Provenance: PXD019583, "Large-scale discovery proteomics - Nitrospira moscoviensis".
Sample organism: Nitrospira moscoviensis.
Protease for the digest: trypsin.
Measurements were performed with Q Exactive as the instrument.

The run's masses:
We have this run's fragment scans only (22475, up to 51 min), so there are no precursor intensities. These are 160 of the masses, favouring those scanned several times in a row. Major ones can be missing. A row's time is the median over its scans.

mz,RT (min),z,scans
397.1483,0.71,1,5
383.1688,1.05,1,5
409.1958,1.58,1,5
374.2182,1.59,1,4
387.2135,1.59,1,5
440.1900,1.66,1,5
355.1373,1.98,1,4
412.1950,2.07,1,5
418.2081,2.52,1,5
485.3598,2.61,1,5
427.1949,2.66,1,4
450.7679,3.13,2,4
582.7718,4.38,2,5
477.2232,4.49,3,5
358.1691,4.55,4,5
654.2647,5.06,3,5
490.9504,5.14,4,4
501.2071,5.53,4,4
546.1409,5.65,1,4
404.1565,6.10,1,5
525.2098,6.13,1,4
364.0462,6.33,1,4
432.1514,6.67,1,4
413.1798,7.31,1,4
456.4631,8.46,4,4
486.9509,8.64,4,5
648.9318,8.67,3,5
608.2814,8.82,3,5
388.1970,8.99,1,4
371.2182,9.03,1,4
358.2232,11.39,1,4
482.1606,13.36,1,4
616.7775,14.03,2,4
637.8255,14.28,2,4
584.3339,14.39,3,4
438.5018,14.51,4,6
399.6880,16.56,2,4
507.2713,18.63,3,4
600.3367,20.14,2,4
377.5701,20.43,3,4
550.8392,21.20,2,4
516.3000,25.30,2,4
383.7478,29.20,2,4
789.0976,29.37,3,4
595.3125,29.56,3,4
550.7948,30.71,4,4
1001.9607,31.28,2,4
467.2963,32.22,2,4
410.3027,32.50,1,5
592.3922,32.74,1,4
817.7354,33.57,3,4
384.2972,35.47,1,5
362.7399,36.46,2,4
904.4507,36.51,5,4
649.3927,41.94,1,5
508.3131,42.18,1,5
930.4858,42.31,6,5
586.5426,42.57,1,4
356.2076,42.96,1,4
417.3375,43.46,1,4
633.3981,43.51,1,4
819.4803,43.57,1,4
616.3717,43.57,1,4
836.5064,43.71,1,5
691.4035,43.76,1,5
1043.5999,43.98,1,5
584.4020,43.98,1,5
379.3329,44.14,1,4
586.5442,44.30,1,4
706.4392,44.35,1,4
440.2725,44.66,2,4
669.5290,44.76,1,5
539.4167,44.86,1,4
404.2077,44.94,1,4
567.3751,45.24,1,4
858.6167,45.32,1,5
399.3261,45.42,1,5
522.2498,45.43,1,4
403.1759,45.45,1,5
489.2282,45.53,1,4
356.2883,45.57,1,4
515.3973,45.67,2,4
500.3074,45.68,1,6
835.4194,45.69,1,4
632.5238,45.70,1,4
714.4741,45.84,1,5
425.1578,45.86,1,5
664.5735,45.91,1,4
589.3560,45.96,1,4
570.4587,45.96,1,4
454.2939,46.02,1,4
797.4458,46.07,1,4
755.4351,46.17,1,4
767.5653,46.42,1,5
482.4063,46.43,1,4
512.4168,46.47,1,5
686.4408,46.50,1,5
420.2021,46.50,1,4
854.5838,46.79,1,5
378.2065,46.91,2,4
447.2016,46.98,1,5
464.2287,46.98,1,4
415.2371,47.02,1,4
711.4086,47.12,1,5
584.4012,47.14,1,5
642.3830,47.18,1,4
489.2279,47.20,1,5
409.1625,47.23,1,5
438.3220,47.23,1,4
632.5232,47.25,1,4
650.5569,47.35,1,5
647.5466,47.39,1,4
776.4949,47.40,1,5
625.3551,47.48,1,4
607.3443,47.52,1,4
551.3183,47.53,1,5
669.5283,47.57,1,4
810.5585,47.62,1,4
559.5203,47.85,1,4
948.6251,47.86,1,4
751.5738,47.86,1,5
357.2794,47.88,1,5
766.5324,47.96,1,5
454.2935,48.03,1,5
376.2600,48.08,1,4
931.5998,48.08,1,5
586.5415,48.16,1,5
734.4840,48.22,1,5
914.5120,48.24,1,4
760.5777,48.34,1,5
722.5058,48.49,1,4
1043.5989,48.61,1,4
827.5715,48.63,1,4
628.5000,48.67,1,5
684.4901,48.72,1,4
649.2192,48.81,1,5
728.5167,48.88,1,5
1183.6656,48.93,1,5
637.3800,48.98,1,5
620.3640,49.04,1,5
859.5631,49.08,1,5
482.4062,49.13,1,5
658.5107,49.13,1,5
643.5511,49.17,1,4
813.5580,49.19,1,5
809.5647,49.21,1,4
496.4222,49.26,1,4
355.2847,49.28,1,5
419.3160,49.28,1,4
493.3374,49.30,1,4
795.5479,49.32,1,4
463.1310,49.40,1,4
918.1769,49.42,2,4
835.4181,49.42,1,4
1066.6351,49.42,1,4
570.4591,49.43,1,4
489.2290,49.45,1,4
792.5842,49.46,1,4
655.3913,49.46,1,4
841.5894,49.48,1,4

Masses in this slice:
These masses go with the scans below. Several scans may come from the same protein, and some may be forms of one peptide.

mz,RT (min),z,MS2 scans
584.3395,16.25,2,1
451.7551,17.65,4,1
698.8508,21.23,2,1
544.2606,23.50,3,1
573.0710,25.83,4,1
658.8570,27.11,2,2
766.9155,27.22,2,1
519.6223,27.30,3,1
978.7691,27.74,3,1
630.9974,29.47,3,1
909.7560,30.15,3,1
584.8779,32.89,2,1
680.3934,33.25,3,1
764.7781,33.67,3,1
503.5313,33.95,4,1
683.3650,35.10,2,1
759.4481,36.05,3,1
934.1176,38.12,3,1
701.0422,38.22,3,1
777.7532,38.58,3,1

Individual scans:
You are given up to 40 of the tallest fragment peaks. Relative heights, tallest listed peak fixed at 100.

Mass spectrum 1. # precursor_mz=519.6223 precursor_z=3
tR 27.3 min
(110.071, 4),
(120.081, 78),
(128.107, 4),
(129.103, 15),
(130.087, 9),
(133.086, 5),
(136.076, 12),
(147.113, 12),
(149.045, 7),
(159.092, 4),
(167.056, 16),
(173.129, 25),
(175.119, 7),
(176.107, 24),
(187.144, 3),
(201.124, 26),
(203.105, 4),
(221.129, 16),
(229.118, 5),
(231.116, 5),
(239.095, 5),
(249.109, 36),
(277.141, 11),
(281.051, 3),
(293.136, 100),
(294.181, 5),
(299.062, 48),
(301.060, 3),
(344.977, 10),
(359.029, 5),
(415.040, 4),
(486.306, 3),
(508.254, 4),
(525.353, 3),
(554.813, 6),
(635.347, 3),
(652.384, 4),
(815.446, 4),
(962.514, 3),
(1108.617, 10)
Assignment: FTVTPGVRLEYFK [strong]
Marked peaks: y(1) 147.11, y(2) 294.18, y(9) 1108.62, y(9)^2+ 554.81, y(1)-H2O 129.10, y(1)-NH3 130.09, b(2)-H2O 231.12, a(2) 221.13, Imm-F 120.08, Imm-Y 136.08

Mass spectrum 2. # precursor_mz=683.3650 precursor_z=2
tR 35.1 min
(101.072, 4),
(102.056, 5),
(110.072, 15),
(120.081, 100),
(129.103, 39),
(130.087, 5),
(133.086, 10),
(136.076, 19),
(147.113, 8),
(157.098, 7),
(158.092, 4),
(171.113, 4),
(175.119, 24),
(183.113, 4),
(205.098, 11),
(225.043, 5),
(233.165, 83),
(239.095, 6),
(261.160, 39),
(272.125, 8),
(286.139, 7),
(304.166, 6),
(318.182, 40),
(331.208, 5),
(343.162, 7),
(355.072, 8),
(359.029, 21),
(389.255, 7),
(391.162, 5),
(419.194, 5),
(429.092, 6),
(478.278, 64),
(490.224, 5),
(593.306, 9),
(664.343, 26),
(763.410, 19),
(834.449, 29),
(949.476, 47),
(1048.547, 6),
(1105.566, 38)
Assignment: LFGVDAVADFGVR [very strong]
Marked peaks: y(1) 175.12, y(3) 331.21, y(4) 478.28, y(5) 593.31, y(6) 664.34, y(7) 763.41, y(8) 834.45, y(9) 949.48, y(10) 1048.55, y(11) 1105.57, b(2) 261.16, b(3) 318.18, y(1)-NH3 158.09, a(2) 233.17, GV-CO internal 129.10, GV internal 157.10, AV internal 171.11, FG internal 205.10, GVD internal 272.13, VDA internal 286.14, FGV internal 304.17, GVDA internal 343.16, ADFG internal 391.16, FGVD internal 419.19, Imm-F 120.08

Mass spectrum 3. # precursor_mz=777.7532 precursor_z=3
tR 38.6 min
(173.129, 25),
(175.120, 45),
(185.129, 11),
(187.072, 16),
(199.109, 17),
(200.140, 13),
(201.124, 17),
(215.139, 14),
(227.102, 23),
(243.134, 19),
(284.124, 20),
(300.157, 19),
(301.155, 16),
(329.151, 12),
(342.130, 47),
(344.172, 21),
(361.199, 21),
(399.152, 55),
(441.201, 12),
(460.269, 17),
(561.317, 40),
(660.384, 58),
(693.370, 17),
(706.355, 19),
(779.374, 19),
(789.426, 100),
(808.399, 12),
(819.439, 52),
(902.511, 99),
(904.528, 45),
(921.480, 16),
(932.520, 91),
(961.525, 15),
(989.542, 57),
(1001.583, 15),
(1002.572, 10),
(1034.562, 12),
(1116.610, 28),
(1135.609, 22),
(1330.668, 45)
Assignment: SISRDFLLGPEDVIEVTVWR [very strong]
Marked peaks: y(1) 175.12, y(2) 361.20, y(3) 460.27, y(4) 561.32, y(5) 660.38, y(6) 789.43, y(7) 902.51, y(8) 1001.58, y(9) 1116.61, b(2) 201.12, b(6) 706.36, b(7) 819.44, b(8) 932.52, b(9) 989.54, b(12) 1330.67, y(2)-NH3 344.17, a(2) 173.13, a(8) 904.53, PE-CO internal 199.11, IE-CO internal 215.14, PE internal 227.10, IE internal 243.13, GPE internal 284.12, PED internal 342.13, GPED internal 399.15, PEDV internal 441.20

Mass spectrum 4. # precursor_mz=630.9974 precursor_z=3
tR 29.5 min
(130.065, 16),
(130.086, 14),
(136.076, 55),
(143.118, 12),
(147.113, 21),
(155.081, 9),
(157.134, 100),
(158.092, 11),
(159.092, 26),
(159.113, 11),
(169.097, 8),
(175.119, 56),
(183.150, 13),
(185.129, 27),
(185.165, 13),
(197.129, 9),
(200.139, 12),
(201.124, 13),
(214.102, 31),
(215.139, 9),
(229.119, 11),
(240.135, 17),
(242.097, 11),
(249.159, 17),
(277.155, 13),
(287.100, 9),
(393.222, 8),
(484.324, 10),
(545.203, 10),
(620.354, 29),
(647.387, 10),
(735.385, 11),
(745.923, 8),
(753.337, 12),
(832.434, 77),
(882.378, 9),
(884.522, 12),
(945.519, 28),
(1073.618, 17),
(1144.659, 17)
Assignment: ALEDGNFAKLPDQVFAR [very strong]
Marked peaks: y(1) 175.12, y(3) 393.22, y(5) 620.35, y(6) 735.39, y(7) 832.43, y(8) 945.52, y(9) 1073.62, y(10) 1144.66, b(2) 185.13, y(1)-NH3 158.09, a(2) 157.13, AK internal 200.14, DGN internal 287.10

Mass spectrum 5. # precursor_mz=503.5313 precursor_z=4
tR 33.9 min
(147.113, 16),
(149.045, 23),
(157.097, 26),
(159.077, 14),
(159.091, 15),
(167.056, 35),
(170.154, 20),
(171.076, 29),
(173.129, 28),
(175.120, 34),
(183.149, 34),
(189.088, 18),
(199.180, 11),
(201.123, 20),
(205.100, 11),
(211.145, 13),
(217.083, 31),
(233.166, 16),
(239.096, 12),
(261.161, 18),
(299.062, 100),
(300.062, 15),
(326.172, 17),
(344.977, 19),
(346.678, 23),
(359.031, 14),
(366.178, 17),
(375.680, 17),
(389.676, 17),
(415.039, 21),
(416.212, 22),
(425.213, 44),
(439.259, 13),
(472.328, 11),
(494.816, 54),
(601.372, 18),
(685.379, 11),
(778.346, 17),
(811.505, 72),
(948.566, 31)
Assignment: TDASLPIDLHHPLEALLR [strong]
Marked peaks: y(1) 175.12, y(4) 472.33, y(5) 601.37, y(7) 811.51, y(8) 948.57, b(2) 217.08, a(2) 189.09, PID internal 326.17, DLH internal 366.18, LPID internal 439.26

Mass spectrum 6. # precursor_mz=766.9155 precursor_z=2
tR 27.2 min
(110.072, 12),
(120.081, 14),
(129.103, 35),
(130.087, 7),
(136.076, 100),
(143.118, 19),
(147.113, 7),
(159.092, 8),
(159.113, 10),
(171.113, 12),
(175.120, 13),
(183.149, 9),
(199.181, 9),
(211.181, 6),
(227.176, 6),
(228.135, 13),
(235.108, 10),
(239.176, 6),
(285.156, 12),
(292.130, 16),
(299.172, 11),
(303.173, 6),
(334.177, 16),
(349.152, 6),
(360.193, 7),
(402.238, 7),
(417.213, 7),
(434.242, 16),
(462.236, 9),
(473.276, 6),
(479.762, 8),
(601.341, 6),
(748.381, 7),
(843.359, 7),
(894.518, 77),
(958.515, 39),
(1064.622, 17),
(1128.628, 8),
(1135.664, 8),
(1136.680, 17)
Assignment: GIYAGLPLM[+15.9949]VQAGAR [very strong]
Marked peaks: y(1) 175.12, y(6) 601.34, y(7) 748.38, y(9) 958.52, y(9)^2+ 479.76, y(11) 1128.63, b(2) 171.11, b(3) 334.18, b(5) 462.24, y(9)-CH4SO 894.52, y(11)-CH4SO 1064.62, y(12)-CH4SO 1135.66, a(2) 143.12, a(5) 434.24, YAG internal 292.13, VQA internal 299.17, LM[+15.9949]V internal 360.19, Imm-Y 136.08

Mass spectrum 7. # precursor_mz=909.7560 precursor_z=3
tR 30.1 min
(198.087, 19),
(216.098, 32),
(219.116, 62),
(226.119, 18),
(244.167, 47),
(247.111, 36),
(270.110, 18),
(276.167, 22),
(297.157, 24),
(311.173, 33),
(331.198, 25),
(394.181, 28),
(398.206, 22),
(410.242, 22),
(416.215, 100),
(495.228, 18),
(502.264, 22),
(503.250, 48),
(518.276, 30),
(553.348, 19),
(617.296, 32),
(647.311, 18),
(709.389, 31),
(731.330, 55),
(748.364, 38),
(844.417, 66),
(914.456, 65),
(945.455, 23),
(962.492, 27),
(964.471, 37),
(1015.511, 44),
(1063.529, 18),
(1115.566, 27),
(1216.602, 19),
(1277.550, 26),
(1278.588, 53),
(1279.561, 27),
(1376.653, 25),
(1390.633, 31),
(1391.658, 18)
Assignment: MDFDN[+0.9840]QIISQSAAGGTGATLTNAGETR [very weak]; MDFDNQIISQSAAGGTGATLTNAGETR isolated at M+1 [very weak]; MDFDNQ[+0.9840]IISQSAAGGTGATLTNAGETR [very weak]; MDFDNQIISQ[+0.9840]SAAGGTGATLTNAGETR [very weak]
Marked peaks, taking the likeliest candidate: y(2) 276.17, y(6) 647.31, y(7) 748.36, y(9) 962.49, y(7)-NH3 731.33, y(8)-NH3 844.42, y(9)-NH3 945.46, y(10)-H2O 1015.51, GGT-H2O internal 198.09, GGT internal 216.10, ISQS internal 416.22

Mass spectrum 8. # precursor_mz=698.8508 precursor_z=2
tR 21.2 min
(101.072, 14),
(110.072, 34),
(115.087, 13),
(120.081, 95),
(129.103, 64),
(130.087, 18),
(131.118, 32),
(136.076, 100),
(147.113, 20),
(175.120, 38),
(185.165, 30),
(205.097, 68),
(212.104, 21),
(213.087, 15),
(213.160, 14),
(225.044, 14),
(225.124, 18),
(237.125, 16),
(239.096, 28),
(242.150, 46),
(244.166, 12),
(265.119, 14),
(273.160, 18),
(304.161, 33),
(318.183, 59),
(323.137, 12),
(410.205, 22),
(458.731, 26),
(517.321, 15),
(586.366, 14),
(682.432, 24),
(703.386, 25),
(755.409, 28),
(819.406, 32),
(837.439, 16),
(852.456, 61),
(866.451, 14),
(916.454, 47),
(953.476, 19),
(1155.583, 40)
Assignment: FGLYPPGATM[+15.9949]AQK [strong]
Marked peaks: y(1) 147.11, y(8) 819.41, y(8)^2+ 410.21, y(9) 916.45, y(9)^2+ 458.73, b(2) 205.10, b(3) 318.18, y(1)-H2O 129.10, y(1)-NH3 130.09, y(8)-CH4SO 755.41, y(9)-CH4SO 852.46, Imm-Q 101.07, Imm-F 120.08, Imm-Y 136.08

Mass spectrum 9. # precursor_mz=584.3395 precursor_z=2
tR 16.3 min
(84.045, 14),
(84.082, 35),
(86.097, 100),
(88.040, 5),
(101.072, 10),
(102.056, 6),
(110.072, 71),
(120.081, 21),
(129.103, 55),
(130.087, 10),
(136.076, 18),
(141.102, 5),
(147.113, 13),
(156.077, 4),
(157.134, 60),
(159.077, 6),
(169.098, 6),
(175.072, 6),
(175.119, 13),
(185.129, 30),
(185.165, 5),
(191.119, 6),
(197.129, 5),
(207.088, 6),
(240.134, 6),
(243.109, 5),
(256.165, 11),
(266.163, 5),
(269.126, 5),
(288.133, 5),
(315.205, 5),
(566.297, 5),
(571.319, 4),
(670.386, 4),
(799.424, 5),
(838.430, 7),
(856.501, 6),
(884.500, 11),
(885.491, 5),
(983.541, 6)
Assignment: AIAIEVSHLSK [very strong]
Marked peaks: y(1) 147.11, y(5) 571.32, y(6) 670.39, y(7) 799.42, y(9) 983.54, b(2) 185.13, b(3) 256.17, y(1)-H2O 129.10, y(1)-NH3 130.09, a(2) 157.13, Imm-E-H2O 84.05, Imm-K-NH3 84.08, Imm-L/I 86.10, Imm-E 102.06, Imm-H 110.07

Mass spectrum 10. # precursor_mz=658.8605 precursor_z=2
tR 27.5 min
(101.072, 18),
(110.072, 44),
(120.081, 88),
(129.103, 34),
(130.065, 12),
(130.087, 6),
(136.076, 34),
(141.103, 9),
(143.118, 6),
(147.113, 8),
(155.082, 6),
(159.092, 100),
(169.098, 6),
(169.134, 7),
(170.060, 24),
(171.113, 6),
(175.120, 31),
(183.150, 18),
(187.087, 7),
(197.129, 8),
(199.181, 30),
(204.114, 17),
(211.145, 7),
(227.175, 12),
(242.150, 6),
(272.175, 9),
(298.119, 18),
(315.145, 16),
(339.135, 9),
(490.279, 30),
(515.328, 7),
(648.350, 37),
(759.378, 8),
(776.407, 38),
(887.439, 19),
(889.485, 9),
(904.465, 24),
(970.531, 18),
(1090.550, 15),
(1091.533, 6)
Assignment: LLWQQGTPAFR [very strong]
Marked peaks: y(1) 175.12, y(4) 490.28, y(6) 648.35, y(7) 776.41, y(8) 904.47, y(9) 1090.55, b(2) 227.18, y(7)-NH3 759.38, y(8)-NH3 887.44, a(2) 199.18, PA-CO internal 141.10, PA internal 169.10, WQ internal 315.15, Imm-Q 101.07, Imm-F 120.08, Imm-W 159.09

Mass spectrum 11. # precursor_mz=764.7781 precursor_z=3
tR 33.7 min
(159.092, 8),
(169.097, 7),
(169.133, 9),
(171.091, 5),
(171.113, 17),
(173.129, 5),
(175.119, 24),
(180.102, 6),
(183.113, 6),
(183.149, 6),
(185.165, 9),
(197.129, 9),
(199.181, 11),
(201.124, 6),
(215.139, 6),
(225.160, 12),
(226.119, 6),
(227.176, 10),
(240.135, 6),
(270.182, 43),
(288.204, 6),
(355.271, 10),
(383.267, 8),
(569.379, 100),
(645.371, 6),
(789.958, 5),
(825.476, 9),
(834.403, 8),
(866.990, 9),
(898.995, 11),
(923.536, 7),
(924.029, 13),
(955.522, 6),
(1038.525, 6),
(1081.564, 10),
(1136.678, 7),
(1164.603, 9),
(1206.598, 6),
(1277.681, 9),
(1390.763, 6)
Assignment: IGVILM[+15.9949]AATNRPEILDPALLR [very strong]
Marked peaks: y(1) 175.12, y(2) 288.20, y(5) 569.38, y(10) 1136.68, y(14)^2+ 789.96, y(15)^2+ 825.48, y(16)^2+ 899.00, b(2) 171.11, b(3) 270.18, b(4) 383.27, y(16)-CH4SO^2+ 866.99, a(4) 355.27, PA internal 169.10, IL-CO internal 199.18, IL internal 227.18

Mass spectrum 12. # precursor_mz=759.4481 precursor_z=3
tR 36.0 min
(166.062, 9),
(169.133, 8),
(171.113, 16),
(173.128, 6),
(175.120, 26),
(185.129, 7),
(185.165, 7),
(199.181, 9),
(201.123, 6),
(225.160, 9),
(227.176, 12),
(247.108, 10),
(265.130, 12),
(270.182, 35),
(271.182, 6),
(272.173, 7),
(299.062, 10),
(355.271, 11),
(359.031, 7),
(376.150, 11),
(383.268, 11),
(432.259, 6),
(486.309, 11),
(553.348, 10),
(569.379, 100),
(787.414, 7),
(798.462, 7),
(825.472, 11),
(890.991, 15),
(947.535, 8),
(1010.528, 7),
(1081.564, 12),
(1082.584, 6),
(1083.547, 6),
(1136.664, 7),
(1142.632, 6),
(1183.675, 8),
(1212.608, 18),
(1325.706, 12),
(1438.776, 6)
Relative to scan 11, this peptide measures about 15.99 Da lighter. Recurring here: that scan's b(2), b(3), b(4), y(1), y(5), y(10) and y(15)^2+. Moved by the same mass, divided by the ion's charge: that scan's y(16)^2+ to 890.99.
Assignment: IGVILMAATNRPEILDPALLR [strong]
Marked peaks: y(1) 175.12, y(5) 569.38, y(10) 1136.66, y(15)^2+ 825.47, y(16)^2+ 890.99, y(17)^2+ 947.54, b(2) 171.11, b(3) 270.18, b(4) 383.27, a(4) 355.27, AL internal 185.13, IL-CO internal 199.18, IL internal 227.18

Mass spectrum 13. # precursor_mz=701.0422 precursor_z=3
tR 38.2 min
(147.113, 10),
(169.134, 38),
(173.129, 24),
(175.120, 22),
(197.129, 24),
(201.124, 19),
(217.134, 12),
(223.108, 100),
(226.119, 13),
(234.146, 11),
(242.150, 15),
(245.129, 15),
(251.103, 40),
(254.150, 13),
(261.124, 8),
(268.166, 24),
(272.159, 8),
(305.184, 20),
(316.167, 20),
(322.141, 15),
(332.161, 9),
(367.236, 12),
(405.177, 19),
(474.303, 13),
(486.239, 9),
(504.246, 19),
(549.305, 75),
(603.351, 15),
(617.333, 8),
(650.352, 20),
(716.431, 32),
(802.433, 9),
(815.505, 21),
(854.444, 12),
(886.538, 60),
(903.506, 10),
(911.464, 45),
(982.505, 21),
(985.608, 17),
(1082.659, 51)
Assignment: SYATVLQGVSLAGGFTPFASK [very strong]
Marked peaks: y(1) 147.11, y(2) 234.15, y(3) 305.18, y(5) 549.31, y(6) 650.35, y(8) 854.44, y(9) 911.46, y(10) 982.51, b(2) 251.10, b(3) 322.14, b(4)-H2O 405.18, b(5)-H2O 504.25, b(6)-H2O 617.33, a(2) 223.11, TV-CO internal 173.13, TV internal 201.12, PF-CO internal 217.13, LQ internal 242.15, PF internal 245.13, ATV-H2O internal 254.15, ATV internal 272.16, PFA internal 316.17

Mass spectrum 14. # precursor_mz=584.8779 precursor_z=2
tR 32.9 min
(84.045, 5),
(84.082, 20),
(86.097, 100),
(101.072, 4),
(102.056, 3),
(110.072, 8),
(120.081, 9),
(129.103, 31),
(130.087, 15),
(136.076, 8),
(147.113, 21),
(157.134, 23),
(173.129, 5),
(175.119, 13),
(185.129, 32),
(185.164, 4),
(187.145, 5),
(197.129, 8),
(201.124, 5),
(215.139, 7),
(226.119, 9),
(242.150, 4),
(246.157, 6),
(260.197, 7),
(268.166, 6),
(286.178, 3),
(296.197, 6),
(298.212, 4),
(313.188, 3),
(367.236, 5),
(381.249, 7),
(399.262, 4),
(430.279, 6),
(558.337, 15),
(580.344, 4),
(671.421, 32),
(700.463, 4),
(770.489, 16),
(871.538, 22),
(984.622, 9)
Assignment: LALTVLQALAR [very strong]
Marked peaks: y(1) 175.12, y(2) 246.16, y(4) 430.28, y(5) 558.34, y(6) 671.42, y(7) 770.49, y(8) 871.54, y(9) 984.62, b(2) 185.13, b(3) 298.21, b(4) 399.26, b(4)-H2O 381.25, a(2) 157.13, TV-CO internal 173.13, LT-CO internal 187.15, LT-H2O internal 197.13, TV internal 201.12, LT internal 215.14, LQ internal 242.15, ALT-H2O internal 268.17, ALT internal 286.18, LQA internal 313.19, Imm-Q-NH3 84.05, Imm-L/I 86.10, Imm-Q 101.07

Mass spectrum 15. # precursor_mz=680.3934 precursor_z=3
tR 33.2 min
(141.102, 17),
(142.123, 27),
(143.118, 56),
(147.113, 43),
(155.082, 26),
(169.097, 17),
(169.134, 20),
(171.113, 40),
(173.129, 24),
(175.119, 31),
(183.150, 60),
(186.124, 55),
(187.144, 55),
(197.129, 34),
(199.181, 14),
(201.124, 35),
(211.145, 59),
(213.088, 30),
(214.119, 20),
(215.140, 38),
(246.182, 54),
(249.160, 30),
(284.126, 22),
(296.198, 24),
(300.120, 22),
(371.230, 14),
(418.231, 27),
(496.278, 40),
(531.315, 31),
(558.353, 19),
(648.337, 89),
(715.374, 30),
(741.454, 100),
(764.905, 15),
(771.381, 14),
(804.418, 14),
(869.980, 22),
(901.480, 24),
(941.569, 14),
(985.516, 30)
Assignment: LTVVRPDGM[+15.9949]ISLPLIGDVK [strong]
Marked peaks: y(1) 147.11, y(2) 246.18, y(4) 418.23, y(5) 531.32, y(7) 741.45, y(7)^2+ 371.23, y(9) 941.57, b(2) 215.14, b(9) 985.52, b(2)-H2O 197.13, b(3)-H2O 296.20, a(2) 187.14, PLIGD internal 496.28

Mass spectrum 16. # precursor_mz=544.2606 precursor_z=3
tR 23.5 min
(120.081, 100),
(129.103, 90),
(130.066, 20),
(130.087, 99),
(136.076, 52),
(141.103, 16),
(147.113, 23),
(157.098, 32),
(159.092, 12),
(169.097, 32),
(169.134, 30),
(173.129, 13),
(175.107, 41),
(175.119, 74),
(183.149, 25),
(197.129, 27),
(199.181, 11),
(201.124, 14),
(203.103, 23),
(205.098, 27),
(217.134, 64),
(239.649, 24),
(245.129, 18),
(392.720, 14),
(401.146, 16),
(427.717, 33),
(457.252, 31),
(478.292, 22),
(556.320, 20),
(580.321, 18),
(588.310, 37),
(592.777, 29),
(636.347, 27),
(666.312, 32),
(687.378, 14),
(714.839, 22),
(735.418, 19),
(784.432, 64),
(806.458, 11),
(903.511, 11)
Assignment: TTPFTNDNFDFRR [very strong]
Marked peaks: y(1) 175.12, y(3) 478.29, y(3)^2+ 239.65, y(6)^2+ 427.72, y(9)^2+ 592.78, y(10)^2+ 666.31, y(11)^2+ 714.84, b(2) 203.10, a(2) 175.11, Imm-F 120.08

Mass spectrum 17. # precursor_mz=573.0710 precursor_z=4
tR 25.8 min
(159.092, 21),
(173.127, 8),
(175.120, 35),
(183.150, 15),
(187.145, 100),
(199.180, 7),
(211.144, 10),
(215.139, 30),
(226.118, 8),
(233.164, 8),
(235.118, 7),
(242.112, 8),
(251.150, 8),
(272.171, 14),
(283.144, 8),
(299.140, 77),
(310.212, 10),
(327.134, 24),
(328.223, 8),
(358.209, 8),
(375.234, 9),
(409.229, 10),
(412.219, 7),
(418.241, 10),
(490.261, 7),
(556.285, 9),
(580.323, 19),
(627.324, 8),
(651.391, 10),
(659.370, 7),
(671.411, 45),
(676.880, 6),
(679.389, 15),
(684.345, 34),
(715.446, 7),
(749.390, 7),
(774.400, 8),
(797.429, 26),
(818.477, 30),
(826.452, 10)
Assignment: TLITLLHPTSGSATVLGHDTVR [strong]
Marked peaks: y(1) 175.12, y(3) 375.23, y(4) 490.26, y(5) 627.32, y(6) 684.35, y(7) 797.43, y(15)^2+ 749.39, b(2) 215.14, b(3) 328.22, y(3)-NH3 358.21, b(3)-H2O 310.21, a(2) 187.15, HP internal 235.12, LH internal 251.15

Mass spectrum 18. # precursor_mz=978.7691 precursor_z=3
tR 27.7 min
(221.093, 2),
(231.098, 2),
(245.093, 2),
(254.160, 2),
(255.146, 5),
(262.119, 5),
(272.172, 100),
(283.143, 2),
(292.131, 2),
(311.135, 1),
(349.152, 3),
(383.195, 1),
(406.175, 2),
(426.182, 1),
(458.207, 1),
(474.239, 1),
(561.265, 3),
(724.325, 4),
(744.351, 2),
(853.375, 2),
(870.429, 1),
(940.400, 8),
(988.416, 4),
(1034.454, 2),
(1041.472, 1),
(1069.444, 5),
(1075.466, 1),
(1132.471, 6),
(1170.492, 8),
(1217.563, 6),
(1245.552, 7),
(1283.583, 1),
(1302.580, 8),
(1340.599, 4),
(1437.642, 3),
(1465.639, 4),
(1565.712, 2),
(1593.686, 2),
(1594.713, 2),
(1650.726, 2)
Assignment: FNYYREDSGIGYQGLTESEYSSDPR isolated at M+1 [very strong]
Marked peaks: y(2) 272.17, y(4) 474.24, y(5) 561.27, y(6) 724.33, y(7) 853.38, y(8) 940.40, y(9) 1069.44, y(10) 1170.49, y(11) 1283.58, y(12) 1340.60, b(2) 262.12, b(5) 744.35, b(7) 988.42, b(8) 1075.47, b(9) 1132.47, b(10) 1245.55, b(11) 1302.58, b(12) 1465.64, b(13) 1593.69, b(14) 1650.73, y(2)-H2O 254.16, y(2)-NH3 255.15, b(2)-NH3 245.09, a(10) 1217.56, a(12) 1437.64, a(13) 1565.71, GY internal 221.09, TE internal 231.10, YQ internal 292.13, GYQ internal 349.15, GYQG internal 406.18

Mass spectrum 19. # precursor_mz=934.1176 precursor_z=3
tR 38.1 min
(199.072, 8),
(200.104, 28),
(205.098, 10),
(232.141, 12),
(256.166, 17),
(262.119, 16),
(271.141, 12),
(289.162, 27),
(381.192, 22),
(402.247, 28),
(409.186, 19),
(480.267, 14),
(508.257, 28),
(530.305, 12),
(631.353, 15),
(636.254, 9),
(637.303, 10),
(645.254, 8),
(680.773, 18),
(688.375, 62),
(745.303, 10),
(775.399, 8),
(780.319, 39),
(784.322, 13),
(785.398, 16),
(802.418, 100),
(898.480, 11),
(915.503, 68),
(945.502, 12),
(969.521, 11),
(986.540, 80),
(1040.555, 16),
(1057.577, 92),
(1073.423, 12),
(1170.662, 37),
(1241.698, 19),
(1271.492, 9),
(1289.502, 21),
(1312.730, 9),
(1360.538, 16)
Assignment: GFGFVEM[+15.9949]SSDSEAQAAIAALNGTQLGGR [very strong]
Marked peaks: y(2) 232.14, y(3) 289.16, y(4) 402.25, y(5) 530.31, y(6) 631.35, y(7) 688.38, y(8) 802.42, y(9) 915.50, y(10) 986.54, y(11) 1057.58, y(12) 1170.66, y(13) 1241.70, y(14) 1312.73, b(2) 205.10, b(3) 262.12, b(4) 409.19, b(5) 508.26, b(6) 637.30, b(10) 1073.42, b(12) 1289.50, b(13) 1360.54, y(8)-NH3 785.40, y(9)-NH3 898.48, y(10)-NH3 969.52, y(11)-NH3 1040.56, b(12)-H2O 1271.49, a(4) 381.19, AQ internal 200.10, AAI internal 256.17, AQA internal 271.14

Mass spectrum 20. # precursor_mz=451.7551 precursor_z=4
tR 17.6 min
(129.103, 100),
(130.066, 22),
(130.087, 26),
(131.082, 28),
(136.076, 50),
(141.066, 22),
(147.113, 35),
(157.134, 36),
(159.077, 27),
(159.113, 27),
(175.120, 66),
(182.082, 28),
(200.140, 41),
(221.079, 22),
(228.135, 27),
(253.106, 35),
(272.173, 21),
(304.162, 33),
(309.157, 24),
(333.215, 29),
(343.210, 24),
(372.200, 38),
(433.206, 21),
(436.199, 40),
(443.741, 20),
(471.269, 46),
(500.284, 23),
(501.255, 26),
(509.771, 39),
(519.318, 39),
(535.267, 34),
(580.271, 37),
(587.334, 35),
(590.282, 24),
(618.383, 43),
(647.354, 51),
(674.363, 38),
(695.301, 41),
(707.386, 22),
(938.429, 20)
Assignment: RLTEFKENPAVSVSVK [strong]
Marked peaks: y(1) 147.11, y(3) 333.22, y(5) 519.32, y(6) 618.38, b(4) 500.28, b(5) 647.35, b(8)^2+ 509.77, y(1)-H2O 129.10, y(1)-NH3 130.09, b(7)-H2O^2+ 443.74, b(8)-NH3^2+ 501.26

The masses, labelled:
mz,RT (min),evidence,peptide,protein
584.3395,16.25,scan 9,AIAIEVSHLSK,drrA
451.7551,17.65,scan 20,RLTEFKENPAVSVSVK,Uncharacterized protein (A0A0K2GGR2)
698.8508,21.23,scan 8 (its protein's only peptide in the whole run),FGLYPPGATM[+15.9949]AQK,non-specific protein-tyrosine kinase (A0A0K2GFR4) (rests on one peptide)
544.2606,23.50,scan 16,TTPFTNDNFDFRR,fecA
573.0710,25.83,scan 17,TLITLLHPTSGSATVLGHDTVR,drrA
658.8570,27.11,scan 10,LLWQQGTPAFR,Ribonuclease BN (A0A0K2GBS7)
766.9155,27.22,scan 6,GIYAGLPLM[+15.9949]VQAGAR,fecA
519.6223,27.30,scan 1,FTVTPGVRLEYFK,fecA
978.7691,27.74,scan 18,FNYYREDSGIGYQGLTESEYSSDPR isolated at M+1,fecA
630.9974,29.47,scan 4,ALEDGNFAKLPDQVFAR,Cytoskeleton protein RodZ-like C-terminal domain-containing protein (A0A0K2GGV8)
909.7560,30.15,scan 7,MDFDN[+0.9840]QIISQSAAGGTGATLTNAGETR (only a guess),"fecA, if the peptide is right"
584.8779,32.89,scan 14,LALTVLQALAR,Ribonuclease BN (A0A0K2GBS7)
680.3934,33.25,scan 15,LTVVRPDGM[+15.9949]ISLPLIGDVK,Uncharacterized protein (A0A0K2GGR2)
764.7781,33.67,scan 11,IGVILM[+15.9949]AATNRPEILDPALLR,ftsH
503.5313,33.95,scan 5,TDASLPIDLHHPLEALLR,Ribonuclease BN (A0A0K2GBS7)
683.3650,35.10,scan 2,LFGVDAVADFGVR,fecA
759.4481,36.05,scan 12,IGVILMAATNRPEILDPALLR,ftsH
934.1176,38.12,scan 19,GFGFVEM[+15.9949]SSDSEAQAAIAALNGTQLGGR,rbpA
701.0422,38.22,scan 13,SYATVLQGVSLAGGFTPFASK,Uncharacterized protein (A0A0K2GGR2)
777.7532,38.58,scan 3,SISRDFLLGPEDVIEVTVWR,Uncharacterized protein (A0A0K2GGR2)

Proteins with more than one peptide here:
- Scans 1, 2, 6, 16 and 18: 5 peptides of Iron(III) dicitrate transport protein FecA (fecA, A0A0K2G9R9). These scans cover residues 305-342, 431-443, 499-511 and 793-807 of its 810 residues. Scan 7 may belong here too.
- Scans 3, 13, 15 and 20: 4 peptides of Uncharacterized protein (NITMOv2_3415, A0A0K2GGR2). These scans cover residues 48-67, 74-92, 108-123 and 146-166 of its 215 residues.
- Scans 5, 10 and 14: 3 peptides of Ribonuclease BN (NITMOv2_1984, A0A0K2GBS7). These scans cover residues 305-315, 318-328 and 399-416 of its 447 residues.
- Scans 9 and 17: 2 peptides of Daunorubicin/doxorubicin resistance ATP-binding protein DrrA (drrA, A0A0K2G7I3). These scans cover residues 4-14 and 51-72 of its 322 residues.